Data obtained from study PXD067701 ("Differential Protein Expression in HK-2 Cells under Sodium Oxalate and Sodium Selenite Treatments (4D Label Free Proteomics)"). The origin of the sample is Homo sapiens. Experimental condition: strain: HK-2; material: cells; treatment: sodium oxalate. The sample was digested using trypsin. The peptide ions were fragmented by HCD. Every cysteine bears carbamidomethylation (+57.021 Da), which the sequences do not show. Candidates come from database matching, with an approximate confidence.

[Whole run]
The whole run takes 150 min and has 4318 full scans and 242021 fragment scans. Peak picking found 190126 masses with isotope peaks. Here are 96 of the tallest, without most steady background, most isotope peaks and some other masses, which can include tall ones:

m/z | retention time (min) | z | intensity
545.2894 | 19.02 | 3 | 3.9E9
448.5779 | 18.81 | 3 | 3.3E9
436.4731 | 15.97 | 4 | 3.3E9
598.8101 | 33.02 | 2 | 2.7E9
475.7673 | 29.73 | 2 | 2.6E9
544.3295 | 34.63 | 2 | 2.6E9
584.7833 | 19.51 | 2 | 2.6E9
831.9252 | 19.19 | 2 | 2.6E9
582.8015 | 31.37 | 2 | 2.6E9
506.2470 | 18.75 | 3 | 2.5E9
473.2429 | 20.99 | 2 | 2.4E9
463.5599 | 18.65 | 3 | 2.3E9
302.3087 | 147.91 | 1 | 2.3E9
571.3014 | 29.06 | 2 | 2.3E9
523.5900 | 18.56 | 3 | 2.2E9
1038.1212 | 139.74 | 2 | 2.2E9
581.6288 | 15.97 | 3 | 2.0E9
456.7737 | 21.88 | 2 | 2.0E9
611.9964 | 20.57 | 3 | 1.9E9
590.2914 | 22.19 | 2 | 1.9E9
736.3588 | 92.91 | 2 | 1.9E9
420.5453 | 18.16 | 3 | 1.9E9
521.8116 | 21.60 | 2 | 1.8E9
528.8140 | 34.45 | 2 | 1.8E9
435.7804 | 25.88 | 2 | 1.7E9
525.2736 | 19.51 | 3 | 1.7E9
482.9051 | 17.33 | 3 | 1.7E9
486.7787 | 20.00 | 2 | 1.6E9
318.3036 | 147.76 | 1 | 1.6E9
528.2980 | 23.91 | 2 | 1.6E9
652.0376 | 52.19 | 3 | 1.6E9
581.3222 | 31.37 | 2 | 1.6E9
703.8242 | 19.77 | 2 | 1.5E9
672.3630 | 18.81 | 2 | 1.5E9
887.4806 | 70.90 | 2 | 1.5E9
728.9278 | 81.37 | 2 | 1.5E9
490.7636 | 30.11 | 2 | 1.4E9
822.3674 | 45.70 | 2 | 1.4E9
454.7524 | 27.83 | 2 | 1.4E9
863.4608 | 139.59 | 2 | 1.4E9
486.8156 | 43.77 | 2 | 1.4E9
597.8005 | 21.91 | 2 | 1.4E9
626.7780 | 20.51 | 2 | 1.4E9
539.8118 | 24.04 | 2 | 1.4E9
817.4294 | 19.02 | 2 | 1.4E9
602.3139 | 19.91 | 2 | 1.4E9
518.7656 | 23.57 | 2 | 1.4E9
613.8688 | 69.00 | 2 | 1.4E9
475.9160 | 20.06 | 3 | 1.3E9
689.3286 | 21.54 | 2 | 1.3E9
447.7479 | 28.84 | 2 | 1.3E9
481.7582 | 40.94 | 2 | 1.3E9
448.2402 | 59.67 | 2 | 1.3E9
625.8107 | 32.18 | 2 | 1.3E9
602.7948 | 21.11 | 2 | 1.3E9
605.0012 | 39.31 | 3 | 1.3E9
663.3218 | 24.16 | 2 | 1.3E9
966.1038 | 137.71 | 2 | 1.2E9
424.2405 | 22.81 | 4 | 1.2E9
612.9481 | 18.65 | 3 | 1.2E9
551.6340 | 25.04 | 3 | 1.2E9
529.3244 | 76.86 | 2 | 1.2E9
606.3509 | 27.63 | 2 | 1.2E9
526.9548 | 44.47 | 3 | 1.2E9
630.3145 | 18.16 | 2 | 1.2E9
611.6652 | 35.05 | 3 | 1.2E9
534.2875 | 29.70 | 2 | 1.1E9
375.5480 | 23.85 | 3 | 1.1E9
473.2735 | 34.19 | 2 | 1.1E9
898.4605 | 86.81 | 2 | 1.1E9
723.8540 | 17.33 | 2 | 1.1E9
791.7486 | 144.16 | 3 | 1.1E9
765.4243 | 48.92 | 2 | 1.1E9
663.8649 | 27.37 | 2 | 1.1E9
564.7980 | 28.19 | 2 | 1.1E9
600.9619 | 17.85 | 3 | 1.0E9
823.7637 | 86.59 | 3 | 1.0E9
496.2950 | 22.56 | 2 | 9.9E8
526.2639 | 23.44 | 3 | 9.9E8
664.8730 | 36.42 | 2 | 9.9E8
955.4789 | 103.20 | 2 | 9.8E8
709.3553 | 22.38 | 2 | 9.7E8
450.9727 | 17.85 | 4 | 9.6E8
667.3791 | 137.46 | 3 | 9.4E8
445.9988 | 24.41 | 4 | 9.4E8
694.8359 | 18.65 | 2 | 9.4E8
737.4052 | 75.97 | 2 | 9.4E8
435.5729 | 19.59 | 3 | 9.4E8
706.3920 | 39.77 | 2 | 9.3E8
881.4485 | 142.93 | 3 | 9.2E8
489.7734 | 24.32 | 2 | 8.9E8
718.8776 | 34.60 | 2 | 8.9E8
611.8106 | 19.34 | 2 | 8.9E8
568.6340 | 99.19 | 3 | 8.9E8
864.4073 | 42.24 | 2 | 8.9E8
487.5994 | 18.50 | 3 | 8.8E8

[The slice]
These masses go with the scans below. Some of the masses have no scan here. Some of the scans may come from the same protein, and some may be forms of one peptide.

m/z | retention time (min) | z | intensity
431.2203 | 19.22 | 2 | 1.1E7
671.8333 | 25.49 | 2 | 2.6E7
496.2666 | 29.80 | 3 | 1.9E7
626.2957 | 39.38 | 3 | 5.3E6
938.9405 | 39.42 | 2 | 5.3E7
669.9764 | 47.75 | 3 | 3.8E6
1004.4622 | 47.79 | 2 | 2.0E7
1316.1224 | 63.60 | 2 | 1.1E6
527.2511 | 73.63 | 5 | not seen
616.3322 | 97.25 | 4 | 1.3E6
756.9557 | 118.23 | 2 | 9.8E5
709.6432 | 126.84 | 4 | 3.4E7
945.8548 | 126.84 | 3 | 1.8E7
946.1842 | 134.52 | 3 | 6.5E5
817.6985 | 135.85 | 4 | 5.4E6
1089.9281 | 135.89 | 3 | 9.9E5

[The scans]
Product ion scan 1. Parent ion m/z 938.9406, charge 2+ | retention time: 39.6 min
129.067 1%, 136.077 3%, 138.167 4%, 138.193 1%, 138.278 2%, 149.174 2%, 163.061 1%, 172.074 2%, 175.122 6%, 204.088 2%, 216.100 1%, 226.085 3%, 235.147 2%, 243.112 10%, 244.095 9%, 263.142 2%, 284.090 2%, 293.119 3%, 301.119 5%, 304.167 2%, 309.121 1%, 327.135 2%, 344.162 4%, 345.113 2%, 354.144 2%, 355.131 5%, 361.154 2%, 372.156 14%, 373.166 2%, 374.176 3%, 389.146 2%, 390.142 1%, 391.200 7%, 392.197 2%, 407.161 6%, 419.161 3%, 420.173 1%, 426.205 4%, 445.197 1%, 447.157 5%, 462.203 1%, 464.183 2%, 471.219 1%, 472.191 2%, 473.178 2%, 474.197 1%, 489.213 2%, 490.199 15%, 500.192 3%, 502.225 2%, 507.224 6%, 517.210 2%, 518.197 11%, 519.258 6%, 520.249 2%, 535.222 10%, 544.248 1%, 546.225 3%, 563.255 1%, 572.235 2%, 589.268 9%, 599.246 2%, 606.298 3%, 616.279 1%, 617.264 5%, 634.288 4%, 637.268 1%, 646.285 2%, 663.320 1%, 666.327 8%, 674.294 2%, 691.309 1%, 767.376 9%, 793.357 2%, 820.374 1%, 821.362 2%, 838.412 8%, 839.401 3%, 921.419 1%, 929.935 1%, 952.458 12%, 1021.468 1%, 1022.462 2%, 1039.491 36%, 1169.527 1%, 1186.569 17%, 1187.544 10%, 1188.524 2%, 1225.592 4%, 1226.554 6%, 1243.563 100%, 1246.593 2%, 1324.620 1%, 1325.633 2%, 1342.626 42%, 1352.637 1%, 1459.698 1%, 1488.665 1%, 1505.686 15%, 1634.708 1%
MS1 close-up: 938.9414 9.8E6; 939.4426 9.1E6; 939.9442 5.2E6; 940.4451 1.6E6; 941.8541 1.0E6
Interpreted peaks:
b2 129.067
Imm-Y 136.077
internal GN 172.074
y1 175.122
internal QS 216.100
b3-NH3 226.085
internal YV-CO 235.147
b3 243.112
internal NE 244.095
internal YV 263.142
internal EY 293.119
internal GNE 301.119
y2 304.167
a4 344.162
b4-H2O 354.144
b4-NH3 355.131
b4 372.156
y3-NH3 374.176
y3 391.200
internal NEY 407.161
internal GNEY 464.183
y4-NH3 502.225
a5 507.224
b5-H2O 517.210
b5-NH3 518.197
y4 519.258
y9++ 520.249
b5 535.222
a6 606.298
b6-H2O 616.279
b6-NH3 617.264
b6 634.288
y12-NH3++ 663.320
y5 666.327
b7-NH3 674.294
b7 691.309
y6 767.376
b8-H2O 820.374
b8-NH3 821.362
y7 838.412
prec-H2O++ 929.935
y8 952.458
y9-H2O 1021.468
y9-NH3 1022.462
y9 1039.491
y10-NH3 1169.527
y10 1186.569
y11-H2O 1225.592
y11-NH3 1226.554
y11 1243.563
y12-H2O 1324.620
y12-NH3 1325.633
y12 1342.626
y13-NH3 1488.665
y13 1505.686
Candidate: AGNEYVGFSNATFQSER - 99%
Protein: Glutaminase kidney isoform, mitochondrial (GLS, O94925)

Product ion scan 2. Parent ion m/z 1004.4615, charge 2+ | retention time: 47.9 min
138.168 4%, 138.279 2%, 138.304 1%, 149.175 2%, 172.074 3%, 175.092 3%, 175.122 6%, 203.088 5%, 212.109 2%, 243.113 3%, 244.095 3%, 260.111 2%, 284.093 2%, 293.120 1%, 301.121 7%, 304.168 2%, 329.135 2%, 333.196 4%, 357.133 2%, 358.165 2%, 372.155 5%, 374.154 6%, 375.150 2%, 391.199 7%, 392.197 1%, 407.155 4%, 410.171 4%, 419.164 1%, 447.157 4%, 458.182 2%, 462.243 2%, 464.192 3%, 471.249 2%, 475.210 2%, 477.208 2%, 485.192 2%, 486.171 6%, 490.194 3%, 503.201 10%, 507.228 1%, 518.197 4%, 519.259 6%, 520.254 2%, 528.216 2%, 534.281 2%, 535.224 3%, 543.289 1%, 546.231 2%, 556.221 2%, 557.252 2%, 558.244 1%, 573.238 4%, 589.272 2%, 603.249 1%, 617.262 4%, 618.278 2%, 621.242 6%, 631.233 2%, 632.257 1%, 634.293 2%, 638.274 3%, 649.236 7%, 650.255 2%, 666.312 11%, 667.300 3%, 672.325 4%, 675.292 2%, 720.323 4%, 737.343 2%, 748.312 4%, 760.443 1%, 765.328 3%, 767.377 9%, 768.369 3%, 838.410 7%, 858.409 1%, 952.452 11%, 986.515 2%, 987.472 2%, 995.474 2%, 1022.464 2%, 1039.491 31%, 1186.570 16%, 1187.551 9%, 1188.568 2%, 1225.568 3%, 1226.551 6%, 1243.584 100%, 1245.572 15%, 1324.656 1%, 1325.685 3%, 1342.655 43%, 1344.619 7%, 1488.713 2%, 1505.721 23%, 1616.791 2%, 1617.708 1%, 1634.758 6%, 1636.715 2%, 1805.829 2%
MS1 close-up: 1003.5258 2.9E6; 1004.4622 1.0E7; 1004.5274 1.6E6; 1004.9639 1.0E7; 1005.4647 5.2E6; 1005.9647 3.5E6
Compared with scan 1, this peptide measures about 131.04 Da heavier. The peaks in common include scan 1's y6, y7, y8, y9, y9++, y10, y11 and y12. Moved by the same mass: scan 1's b2 to 260.111 (b3 here), b3 to 374.154 (b4 here), b4 to 503.201 (b5 here), b6 to 765.328 (b7 here).
Interpreted peaks:
internal GN 172.074
a2 175.092
y1 175.122
b2 203.088
internal AGN 243.113
internal NE 244.095
b3 260.111
internal GNE 301.121
y2 304.168
b4-NH3 357.133
internal AGNE 372.155
b4 374.154
y3 391.199
b5-H2O 485.192
b5-NH3 486.171
b5 503.201
y4 519.259
y9++ 520.254
b6-NH3 649.236
b7-NH3 748.312
b7 765.328
y6 767.377
y7 838.410
y8 952.452
y9-NH3 1022.464
y9 1039.491
y10 1186.570
y11-H2O 1225.568
y11-NH3 1226.551
y11 1243.584
y12-H2O 1324.656
y12 1342.655
y13-NH3 1488.713
y13 1505.721
b15 1617.708
y14 1634.758
y16 1805.829
Candidate: MAGNEYVGFSNATFQSER - 99%
Protein: Glutaminase kidney isoform, mitochondrial (GLS, O94925)

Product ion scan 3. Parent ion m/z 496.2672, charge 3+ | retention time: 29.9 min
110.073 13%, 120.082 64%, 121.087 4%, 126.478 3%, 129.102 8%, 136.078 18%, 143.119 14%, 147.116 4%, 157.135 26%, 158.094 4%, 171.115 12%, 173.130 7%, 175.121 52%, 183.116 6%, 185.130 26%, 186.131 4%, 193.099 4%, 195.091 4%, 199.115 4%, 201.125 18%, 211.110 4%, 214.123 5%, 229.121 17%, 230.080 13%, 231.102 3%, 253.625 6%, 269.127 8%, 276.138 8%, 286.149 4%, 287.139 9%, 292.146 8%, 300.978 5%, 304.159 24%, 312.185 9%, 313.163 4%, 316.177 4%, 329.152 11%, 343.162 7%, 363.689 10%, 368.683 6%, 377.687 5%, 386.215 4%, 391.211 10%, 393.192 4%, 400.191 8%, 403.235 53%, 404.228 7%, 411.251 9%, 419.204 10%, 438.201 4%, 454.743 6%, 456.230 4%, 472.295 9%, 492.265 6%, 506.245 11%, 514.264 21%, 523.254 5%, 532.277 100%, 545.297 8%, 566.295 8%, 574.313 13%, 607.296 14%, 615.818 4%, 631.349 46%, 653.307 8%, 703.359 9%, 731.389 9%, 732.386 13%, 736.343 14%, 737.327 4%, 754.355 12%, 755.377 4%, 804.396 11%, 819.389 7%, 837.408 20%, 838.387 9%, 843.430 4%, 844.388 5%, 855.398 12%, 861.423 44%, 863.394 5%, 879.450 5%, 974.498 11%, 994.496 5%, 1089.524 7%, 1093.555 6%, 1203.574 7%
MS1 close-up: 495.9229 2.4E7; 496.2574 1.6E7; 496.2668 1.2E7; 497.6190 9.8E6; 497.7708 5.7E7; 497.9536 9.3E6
Interpreted peaks:
Imm-H 110.073
Imm-Y 136.078
a2 157.135
y1-NH3 158.094
y1 175.121
b2 185.130
internal NDL 343.162
y3 411.251
y4 574.313
y5 703.359
y6 804.396
y7-NH3 844.388
y7 861.423
y8 974.498
y9 1089.524
y10 1203.574
Candidate: IAVNDLGTEYVHR - 99%
Protein: Glutaminase kidney isoform, mitochondrial (GLS, O94925)

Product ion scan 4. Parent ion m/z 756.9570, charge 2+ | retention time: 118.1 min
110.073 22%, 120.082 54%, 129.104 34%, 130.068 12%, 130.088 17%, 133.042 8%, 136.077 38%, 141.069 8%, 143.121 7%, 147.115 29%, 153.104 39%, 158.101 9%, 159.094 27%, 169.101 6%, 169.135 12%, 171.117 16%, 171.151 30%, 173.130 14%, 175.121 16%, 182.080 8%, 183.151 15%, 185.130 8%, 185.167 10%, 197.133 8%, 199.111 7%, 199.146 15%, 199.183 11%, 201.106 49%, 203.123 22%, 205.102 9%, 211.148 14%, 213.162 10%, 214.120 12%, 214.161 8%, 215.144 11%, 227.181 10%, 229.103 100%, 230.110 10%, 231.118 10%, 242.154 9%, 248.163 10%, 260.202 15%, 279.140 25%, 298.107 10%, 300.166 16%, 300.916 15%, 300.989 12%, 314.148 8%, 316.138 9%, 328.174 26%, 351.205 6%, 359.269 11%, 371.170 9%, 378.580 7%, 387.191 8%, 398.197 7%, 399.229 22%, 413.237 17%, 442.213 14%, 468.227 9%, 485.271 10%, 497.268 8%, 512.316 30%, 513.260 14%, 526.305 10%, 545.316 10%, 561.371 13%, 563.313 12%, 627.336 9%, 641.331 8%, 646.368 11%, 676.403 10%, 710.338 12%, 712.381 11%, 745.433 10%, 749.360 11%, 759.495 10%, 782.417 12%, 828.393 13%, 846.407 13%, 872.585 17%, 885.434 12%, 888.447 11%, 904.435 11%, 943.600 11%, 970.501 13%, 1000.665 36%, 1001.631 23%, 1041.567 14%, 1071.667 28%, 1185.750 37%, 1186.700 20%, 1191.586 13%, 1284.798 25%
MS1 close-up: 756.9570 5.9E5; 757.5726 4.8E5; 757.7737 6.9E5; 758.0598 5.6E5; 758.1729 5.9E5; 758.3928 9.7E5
Interpreted peaks:
y1-H2O 129.104
y1-NH3 130.088
y1 147.115
a2 201.106
b2 229.103
internal GAI 242.154
y2 260.202
internal NAGA 314.148
b3 328.174
b4 442.213
b5 513.260
y5 561.371
y7 759.495
y8 872.585
y10 1000.665
y11 1071.667
y12 1185.750
y13 1284.798
Candidate: PMVNAGAIVVTSLIK - 99%
Protein: Glutaminase kidney isoform, mitochondrial (GLS, O94925)

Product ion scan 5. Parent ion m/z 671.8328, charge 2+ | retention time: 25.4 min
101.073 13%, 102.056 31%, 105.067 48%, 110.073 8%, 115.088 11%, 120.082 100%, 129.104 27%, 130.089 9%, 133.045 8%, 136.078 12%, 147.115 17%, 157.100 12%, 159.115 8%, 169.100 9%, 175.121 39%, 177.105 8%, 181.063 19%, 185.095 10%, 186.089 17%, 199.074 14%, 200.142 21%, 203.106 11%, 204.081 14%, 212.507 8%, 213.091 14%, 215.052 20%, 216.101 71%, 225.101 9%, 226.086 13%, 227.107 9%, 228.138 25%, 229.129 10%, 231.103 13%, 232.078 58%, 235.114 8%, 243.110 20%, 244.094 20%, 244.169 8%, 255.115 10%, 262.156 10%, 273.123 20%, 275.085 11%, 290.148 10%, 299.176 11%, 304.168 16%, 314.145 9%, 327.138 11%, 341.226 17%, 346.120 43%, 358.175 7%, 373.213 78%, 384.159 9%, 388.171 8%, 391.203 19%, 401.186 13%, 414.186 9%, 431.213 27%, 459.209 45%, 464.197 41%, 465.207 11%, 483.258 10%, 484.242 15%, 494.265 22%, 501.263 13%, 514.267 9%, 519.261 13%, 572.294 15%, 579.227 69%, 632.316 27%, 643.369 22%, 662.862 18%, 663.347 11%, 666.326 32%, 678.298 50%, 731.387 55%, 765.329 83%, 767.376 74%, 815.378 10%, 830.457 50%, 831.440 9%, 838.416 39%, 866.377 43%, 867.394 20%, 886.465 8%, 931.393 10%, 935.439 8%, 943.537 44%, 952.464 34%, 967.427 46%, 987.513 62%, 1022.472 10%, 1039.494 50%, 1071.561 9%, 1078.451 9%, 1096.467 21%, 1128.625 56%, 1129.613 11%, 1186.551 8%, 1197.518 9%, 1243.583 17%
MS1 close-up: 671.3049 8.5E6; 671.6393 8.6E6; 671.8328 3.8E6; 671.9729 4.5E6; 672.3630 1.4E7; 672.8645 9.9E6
Compared with scan 1, this peptide measures about 534.22 Da lighter. The peaks in common include scan 1's y1, y4, y5, y6, y7, y10 and y11. Shifted by that mass: scan 1's b7 to 157.100 (b2 here).
Interpreted peaks:
Imm-Q 101.073
Imm-E 102.056
Imm-F 120.082
a2 129.104
b2 157.100
y1 175.121
internal SNA 273.123
b3 304.168
b4 391.203
y4 519.261
y5 666.326
y6 767.376
y7 838.416
b9-NH3 935.439
b9 952.464
b10-NH3 1022.472
b10 1039.494
y10 1186.551
y11 1243.583
Candidate: VGFSNATFQSER - 99%
Protein: Glutaminase kidney isoform, mitochondrial (GLS, O94925)

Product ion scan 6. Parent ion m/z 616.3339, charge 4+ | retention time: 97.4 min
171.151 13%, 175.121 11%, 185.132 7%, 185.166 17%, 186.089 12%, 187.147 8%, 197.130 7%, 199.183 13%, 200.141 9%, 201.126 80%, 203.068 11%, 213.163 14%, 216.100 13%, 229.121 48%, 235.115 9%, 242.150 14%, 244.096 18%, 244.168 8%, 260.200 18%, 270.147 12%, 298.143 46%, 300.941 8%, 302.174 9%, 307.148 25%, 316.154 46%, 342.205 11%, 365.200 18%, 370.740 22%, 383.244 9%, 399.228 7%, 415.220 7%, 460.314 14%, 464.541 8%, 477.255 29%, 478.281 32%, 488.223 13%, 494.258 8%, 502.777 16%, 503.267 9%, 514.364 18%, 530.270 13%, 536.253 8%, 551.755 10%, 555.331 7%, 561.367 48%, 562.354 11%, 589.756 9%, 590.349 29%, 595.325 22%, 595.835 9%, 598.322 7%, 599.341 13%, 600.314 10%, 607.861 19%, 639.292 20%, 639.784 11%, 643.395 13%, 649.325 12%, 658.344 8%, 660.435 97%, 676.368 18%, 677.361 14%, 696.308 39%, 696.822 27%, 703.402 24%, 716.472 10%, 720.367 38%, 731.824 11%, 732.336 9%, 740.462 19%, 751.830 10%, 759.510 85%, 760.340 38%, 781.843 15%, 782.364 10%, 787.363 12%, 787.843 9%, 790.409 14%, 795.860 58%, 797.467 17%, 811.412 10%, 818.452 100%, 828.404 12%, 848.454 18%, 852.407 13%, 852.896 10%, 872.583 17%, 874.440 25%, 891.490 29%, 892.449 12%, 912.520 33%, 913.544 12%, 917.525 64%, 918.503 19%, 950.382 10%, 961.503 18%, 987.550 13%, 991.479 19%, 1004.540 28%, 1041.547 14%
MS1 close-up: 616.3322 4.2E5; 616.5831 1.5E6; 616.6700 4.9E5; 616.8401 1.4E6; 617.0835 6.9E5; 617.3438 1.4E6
Against scan 4, the neutral mass is about 949.41 Da heavier. The peaks in common include scan 4's y2, y5, y7 and y8.
Interpreted peaks:
y3++ 187.147
a2 216.100
internal GAI 242.150
b2 244.096
y2 260.200
internal TSL 302.174
y4 460.314
b12+++ 464.541
b13+++ 488.223
y5 561.367
b10++ 589.756
b11++ 639.292
y6-NH3 643.395
y6 660.435
b12++ 696.308
b13++ 731.824
b14-NH3++ 751.830
y7 759.510
b14++ 760.340
b15++ 795.860
b16++ 852.407
y8 872.583
b8 950.382
Candidate: NEDDKPHNPMVNAGAIVVTSLIK - 99%
Protein: Glutaminase kidney isoform, mitochondrial (GLS, O94925)

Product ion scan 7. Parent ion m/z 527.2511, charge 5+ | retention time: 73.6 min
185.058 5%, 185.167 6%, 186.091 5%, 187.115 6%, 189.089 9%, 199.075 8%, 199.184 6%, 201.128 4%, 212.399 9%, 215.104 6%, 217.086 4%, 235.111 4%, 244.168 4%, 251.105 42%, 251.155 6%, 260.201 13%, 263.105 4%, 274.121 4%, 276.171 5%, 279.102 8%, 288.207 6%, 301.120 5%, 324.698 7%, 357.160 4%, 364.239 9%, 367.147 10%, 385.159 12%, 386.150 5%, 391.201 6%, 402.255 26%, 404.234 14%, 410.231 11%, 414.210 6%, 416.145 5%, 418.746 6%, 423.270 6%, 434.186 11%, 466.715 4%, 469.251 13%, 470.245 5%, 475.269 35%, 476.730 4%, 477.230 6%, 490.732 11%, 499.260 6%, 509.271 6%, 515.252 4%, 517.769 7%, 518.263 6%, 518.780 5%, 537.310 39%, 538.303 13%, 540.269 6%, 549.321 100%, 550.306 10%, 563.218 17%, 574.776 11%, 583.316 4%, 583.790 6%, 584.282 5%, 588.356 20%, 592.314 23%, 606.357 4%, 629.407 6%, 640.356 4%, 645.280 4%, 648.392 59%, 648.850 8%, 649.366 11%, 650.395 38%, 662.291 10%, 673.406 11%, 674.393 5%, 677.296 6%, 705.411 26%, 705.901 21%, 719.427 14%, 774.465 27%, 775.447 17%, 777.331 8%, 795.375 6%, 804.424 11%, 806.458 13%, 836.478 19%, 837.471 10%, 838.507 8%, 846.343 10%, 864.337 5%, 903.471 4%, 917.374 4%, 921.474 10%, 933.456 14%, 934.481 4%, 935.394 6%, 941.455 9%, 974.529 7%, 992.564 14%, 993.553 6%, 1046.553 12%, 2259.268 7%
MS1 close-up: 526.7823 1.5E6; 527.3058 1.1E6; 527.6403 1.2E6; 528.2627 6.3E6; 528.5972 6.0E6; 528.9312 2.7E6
Interpreted peaks:
y2 288.207
y3 402.255
b7++ 434.186
y7++ 466.715
b8++ 490.732
y4-H2O 499.260
b9++ 540.269
b10-H2O++ 574.776
b10++ 583.790
y10++ 677.296
y6 795.375
Candidate: GIHFCHDLVSLCNFHN(deam)YDNLR - 35%; or GIHFCHDLVSLCNFHNYDN(deam)LR - 15%
Same sequence; the site is what is uncertain.
Protein: Glutaminase kidney isoform, mitochondrial (GLS, O94925), if the peptide is right

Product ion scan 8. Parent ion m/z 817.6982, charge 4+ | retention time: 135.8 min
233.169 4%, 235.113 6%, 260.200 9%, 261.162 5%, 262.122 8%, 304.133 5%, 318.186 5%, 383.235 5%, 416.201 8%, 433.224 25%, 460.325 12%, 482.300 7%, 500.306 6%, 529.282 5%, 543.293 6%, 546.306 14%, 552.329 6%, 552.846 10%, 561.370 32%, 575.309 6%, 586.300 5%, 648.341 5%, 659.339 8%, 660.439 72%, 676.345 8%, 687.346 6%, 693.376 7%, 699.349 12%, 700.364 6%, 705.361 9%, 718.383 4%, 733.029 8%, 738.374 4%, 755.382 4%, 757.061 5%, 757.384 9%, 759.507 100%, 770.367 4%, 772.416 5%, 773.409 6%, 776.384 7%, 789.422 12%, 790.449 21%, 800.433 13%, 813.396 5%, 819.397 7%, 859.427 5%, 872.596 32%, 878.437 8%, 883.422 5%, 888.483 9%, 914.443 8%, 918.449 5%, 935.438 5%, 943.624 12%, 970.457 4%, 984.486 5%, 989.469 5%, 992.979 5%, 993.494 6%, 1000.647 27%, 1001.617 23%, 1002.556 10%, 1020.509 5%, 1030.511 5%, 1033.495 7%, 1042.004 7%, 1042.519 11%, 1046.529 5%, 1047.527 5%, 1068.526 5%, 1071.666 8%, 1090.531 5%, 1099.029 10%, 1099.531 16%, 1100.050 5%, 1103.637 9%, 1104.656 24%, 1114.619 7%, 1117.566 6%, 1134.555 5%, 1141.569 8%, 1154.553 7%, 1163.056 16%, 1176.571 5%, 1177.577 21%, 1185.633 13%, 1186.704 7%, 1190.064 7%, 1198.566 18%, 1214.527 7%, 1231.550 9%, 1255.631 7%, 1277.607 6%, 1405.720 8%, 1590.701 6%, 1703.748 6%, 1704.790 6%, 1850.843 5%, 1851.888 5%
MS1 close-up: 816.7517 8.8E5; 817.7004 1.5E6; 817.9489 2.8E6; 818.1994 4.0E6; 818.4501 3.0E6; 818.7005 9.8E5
Against scan 6, the neutral mass is about 805.46 Da heavier. Shared peaks include that scan's y2, y4, y5, y6, y7 and y8. Moved by the same mass, divided by the ion's charge: scan 6's b11++ to 1042.004 (b17++ here), b12++ to 1099.029 (b18++ here), b12+++ to 733.029 (b18+++ here), b13++ to 1134.555 (b19++ here), b14++ to 1163.056 (b20++ here).
Interpreted peaks:
internal LF-CO 233.169
y2 260.200
internal LF 261.162
b2 262.122
b3-NH3 416.201
b3 433.224
y4 460.325
b4-NH3 529.282
b4 546.306
y5 561.370
y6 660.439
b5-NH3 676.345
b5 693.376
b18+++ 733.029
y7 759.507
b6-NH3 789.422
y8 872.596
b14++ 878.437
b15-NH3++ 918.449
y9 943.624
y10 1000.647
b17-NH3++ 1033.495
b17++ 1042.004
y11 1071.666
b18-NH3++ 1090.531
b18++ 1099.029
b18++ M+1 1099.531
b19++ 1134.555
b20-NH3++ 1154.553
b20++ 1163.056
b21-NH3++ 1190.064
b21++ 1198.566
Candidate: FNK(carb)LFLNEDDKPHNPMVNAGAIVVTSLIK - 85%
Protein: Glutaminase kidney isoform, mitochondrial (GLS, O94925)

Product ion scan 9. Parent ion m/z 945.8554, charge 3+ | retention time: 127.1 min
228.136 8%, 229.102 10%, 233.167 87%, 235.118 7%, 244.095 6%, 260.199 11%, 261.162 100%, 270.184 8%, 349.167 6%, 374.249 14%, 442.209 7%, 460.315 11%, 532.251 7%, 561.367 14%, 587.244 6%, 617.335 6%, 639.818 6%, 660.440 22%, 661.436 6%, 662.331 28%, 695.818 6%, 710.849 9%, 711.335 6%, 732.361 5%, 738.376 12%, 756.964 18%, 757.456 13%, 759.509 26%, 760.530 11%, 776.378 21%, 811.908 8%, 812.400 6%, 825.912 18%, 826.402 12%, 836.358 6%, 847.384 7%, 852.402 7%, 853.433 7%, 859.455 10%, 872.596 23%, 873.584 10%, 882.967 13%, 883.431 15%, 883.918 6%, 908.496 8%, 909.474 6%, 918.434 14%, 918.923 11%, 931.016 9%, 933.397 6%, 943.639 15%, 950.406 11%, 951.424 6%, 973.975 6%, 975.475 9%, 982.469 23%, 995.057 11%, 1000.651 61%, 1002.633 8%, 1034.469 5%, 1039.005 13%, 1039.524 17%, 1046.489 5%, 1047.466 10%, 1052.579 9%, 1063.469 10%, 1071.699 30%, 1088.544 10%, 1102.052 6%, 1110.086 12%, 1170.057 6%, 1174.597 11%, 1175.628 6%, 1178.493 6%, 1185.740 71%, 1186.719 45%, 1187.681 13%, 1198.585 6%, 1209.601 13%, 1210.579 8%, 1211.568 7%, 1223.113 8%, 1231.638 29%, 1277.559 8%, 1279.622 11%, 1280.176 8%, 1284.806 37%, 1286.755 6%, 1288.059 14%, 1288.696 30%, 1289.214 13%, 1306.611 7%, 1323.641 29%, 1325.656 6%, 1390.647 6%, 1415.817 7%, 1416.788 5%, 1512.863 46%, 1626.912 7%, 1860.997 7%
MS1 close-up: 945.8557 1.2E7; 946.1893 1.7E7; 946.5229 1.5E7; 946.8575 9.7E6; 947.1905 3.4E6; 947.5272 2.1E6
Relative to scan 6, this peptide measures about 373.24 Da heavier. Recurring here: scan 6's y2, y4, y5, y6, y7 and y8. Shifted by that mass, divided by the ion's charge: scan 6's b2 to 617.335 (b5 here), b8 to 1323.641 (b11 here), b10++ to 776.378 (b13++ here), b11++ to 825.912 (b14++ here), b13++ to 918.434 (b16++ here).
Interpreted peaks:
internal LN 228.136
internal PM 229.102
a2 233.167
internal PH 235.118
internal NE 244.095
y2 260.199
b2 261.162
b3 374.249
y4 460.315
y5 561.367
b5 617.335
y6 660.440
b11++ 662.331
b12++ 710.849
b6 732.361
y7 759.509
b13++ 776.378
b14++ 825.912
b7 847.384
y8 872.596
b16++ 918.434
y18++ 931.016
b18-NH3++ 973.975
b8 975.475
b18++ 982.469
y19++ 995.057
y10 1000.651
b19++ 1039.005
y20++ 1052.579
b20++ 1088.544
y21++ 1110.086
y22++ 1174.597
y12 1185.740
b10 1209.601
b23-H2O++ 1223.113
y23++ 1231.638
y13 1284.806
b11-NH3 1306.611
b11 1323.641
y14 1415.817
y15 1512.863
y16 1626.912
Candidate: LFLNEDDKPHNPMVNAGAIVVTSLIK - 99%
Protein: Glutaminase kidney isoform, mitochondrial (GLS, O94925)

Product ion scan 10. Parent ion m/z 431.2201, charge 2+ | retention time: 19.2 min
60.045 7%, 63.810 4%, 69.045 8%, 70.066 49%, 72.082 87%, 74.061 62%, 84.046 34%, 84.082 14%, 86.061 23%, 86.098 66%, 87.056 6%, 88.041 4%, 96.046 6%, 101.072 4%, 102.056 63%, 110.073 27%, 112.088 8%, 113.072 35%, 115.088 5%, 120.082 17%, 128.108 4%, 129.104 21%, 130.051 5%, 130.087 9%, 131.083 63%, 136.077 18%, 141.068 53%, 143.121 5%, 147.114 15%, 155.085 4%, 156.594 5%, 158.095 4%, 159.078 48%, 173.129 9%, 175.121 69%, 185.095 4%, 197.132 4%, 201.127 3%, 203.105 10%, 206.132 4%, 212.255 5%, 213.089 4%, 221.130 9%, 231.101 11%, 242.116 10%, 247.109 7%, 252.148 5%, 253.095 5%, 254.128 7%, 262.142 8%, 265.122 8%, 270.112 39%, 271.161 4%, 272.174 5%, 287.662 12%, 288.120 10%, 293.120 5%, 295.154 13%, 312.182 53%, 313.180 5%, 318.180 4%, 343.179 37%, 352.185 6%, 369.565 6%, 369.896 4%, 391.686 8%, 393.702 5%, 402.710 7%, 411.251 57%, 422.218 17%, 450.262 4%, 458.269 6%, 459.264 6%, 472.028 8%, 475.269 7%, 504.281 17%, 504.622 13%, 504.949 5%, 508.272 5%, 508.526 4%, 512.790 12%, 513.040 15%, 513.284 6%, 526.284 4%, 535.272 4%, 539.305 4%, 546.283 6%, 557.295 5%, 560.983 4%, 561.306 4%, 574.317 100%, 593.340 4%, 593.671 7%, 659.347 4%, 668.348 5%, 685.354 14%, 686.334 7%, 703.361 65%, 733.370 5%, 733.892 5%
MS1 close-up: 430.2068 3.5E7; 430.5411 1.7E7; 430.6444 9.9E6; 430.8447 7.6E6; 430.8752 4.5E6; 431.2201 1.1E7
Relative to scan 3, this peptide measures about 625.35 Da lighter. Recurring here: that scan's y1, y3, y4 and y5.
Interpreted peaks:
Imm-V 72.082
Imm-T 74.061
Imm-E-H2O 84.046
Imm-E 102.056
Imm-H 110.073
Imm-R-NH3 112.088
a2 131.083
Imm-Y 136.077
b2-H2O 141.068
y1-NH3 158.095
b2 159.078
y1 175.121
internal TE-CO 203.105
internal TE-H2O 213.089
internal TE 231.101
b3-H2O 270.112
y4++ 287.662
b3 288.120
y2-NH3 295.154
y2 312.182
y5-H2O++ 343.179
y5++ 352.185
y6-H2O++ 393.702
y6++ 402.710
y3 411.251
prec-H2O++ 422.218
y4-NH3 557.295
y4 574.317
y5-H2O 685.354
y5-NH3 686.334
y5 703.361
Candidate: GTEYVHR - 99%
Protein: Glutaminase kidney isoform, mitochondrial (GLS, O94925)

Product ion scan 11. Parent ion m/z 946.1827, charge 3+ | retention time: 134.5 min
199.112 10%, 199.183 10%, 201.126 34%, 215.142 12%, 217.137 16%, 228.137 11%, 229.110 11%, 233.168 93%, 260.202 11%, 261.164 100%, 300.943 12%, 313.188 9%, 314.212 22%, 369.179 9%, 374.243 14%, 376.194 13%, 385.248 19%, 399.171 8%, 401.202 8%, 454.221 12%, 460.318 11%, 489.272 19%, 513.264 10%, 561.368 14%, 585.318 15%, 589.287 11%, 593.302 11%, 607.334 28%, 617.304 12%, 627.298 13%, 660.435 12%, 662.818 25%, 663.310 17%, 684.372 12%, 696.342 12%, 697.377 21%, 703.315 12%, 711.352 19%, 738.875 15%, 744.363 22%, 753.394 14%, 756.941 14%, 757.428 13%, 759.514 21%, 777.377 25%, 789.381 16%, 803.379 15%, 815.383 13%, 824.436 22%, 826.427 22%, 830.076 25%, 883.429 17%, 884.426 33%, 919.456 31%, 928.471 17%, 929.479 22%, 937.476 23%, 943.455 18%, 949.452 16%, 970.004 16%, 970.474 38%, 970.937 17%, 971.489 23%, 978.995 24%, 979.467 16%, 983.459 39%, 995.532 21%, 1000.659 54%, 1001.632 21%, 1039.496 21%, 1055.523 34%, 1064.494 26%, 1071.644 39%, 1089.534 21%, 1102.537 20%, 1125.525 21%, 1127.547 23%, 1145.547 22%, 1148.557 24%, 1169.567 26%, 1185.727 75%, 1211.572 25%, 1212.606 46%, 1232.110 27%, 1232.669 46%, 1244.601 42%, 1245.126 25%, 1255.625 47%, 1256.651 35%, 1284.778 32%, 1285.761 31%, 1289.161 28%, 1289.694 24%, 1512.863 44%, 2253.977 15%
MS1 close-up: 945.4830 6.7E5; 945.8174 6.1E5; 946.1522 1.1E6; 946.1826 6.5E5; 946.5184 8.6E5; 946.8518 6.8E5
Against scan 9, the neutral mass is about 0.98 Da heavier. Shared peaks include that scan's y4, y5, y6, y7, y10, y12, y13 and y15. Moved by the same mass, divided by the ion's charge: that scan's b11++ to 662.818, b12++ to 711.352, b19++ to 1039.496, y23++ to 1232.110.
Interpreted peaks:
a2 233.168
y2 260.202
b2 261.164
internal AGAI 313.188
internal SLI 314.212
b3 374.243
y4 460.318
b4 489.272
y5 561.368
y6 660.435
b11++ 662.818
b12++ 711.352
y15++ 756.941
y7 759.514
b15++ 883.429
y10 1000.659
b19++ 1039.496
b9-H2O 1055.523
y12 1185.727
y23++ 1232.110
y13 1284.778
b24++ 1289.161
y15 1512.863
Candidate: LFLN(deam)EDDKPHNPMVNAGAIVVTSLIK - 85%; or LFLNEDDKPHN(deam)PMVNAGAIVVTSLIK - 10%
Same sequence; the site is what is uncertain.
Protein: Glutaminase kidney isoform, mitochondrial (GLS, O94925)

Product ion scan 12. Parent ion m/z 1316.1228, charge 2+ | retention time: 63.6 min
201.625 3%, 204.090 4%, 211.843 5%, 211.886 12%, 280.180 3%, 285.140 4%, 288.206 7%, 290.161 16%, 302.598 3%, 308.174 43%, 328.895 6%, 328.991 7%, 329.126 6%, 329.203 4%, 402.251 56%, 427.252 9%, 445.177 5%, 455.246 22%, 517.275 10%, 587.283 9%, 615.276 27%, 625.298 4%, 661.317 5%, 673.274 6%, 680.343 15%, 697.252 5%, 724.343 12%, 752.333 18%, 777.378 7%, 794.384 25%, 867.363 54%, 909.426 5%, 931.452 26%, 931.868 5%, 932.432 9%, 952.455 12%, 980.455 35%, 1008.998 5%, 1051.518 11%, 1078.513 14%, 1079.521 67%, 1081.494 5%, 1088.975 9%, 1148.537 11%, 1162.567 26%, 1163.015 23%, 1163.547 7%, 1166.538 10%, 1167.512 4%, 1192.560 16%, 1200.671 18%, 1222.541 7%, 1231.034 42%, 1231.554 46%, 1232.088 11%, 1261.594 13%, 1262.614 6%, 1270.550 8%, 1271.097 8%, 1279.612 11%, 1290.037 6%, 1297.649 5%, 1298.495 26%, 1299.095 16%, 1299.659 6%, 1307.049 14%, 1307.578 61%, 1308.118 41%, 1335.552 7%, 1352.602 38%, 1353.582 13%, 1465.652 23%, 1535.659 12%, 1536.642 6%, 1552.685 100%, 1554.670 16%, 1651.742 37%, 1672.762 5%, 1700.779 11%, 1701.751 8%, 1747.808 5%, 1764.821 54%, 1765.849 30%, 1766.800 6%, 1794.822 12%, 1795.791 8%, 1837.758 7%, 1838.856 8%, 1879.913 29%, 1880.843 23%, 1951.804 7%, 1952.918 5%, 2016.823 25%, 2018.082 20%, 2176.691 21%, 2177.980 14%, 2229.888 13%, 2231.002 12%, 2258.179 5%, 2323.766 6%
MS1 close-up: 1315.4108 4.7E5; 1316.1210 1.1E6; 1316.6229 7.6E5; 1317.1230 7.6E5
Interpreted peaks:
a3 280.180
y2 288.206
b3-H2O 290.161
b3 308.174
y3 402.251
a4 427.252
b4 455.246
y4 517.275
a5 587.283
b5 615.276
y5 680.343
y11-H2O++ 724.343
b6 752.333
y6 794.384
b7 867.363
y7 931.452
a8 952.455
b8 980.455
y16++ 1008.998
a9 1051.518
y8 1078.513
b9 1079.521
y17++ 1088.975
b10-H2O 1148.537
b10 1166.538
y9 1192.560
y19-NH3++ 1222.541
y19++ 1231.034
b11-H2O 1261.594
b11 1279.612
prec-NH3++ 1307.578
y10-NH3 1335.552
y10 1352.602
y11 1465.652
b13-H2O 1535.659
b13-NH3 1536.642
y12 1552.685
y13 1651.742
b14 1700.779
y14-NH3 1747.808
y14 1764.821
y15 1879.913
Candidate: GIHFCHDLVSLCNFHNYDNLR - 99%
Protein: Glutaminase kidney isoform, mitochondrial (GLS, O94925)

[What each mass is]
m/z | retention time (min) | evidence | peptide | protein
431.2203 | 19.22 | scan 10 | GTEYVHR | GLS
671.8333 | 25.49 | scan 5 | VGFSNATFQSER | GLS
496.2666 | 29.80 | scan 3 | IAVNDLGTEYVHR | GLS
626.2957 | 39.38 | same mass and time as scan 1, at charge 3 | AGNEYVGFSNATFQSER | GLS
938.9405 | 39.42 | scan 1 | AGNEYVGFSNATFQSER | GLS
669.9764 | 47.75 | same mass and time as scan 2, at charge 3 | MAGNEYVGFSNATFQSER | GLS
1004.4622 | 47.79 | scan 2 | MAGNEYVGFSNATFQSER | GLS
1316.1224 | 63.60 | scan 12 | GIHFCHDLVSLCNFHNYDNLR | GLS
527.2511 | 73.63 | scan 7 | GIHFCHDLVSLCNFHN(deam)YDNLR (only a guess) | GLS, if the peptide is right
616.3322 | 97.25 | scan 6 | NEDDKPHNPMVNAGAIVVTSLIK | GLS
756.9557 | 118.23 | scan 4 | PMVNAGAIVVTSLIK | GLS
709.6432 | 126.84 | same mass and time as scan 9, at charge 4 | LFLNEDDKPHNPMVNAGAIVVTSLIK | GLS
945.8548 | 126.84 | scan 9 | LFLNEDDKPHNPMVNAGAIVVTSLIK | GLS
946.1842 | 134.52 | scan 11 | LFLN(deam)EDDKPHNPMVNAGAIVVTSLIK (site uncertain) | GLS
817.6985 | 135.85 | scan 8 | FNK(carb)LFLNEDDKPHNPMVNAGAIVVTSLIK | GLS
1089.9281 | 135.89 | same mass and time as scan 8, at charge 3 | FNK(carb)LFLNEDDKPHNPMVNAGAIVVTSLIK | GLS

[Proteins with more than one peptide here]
- Scans 1, 2, 3, 4, 5, 6, 8, 9, 10, 11 and 12: 10 peptides of Glutaminase kidney isoform, mitochondrial (GLS, O94925). These scans cover residues 295-307, 318-346, 365-382 and 514-534 of its 669 residues. Scan 7 may belong here too.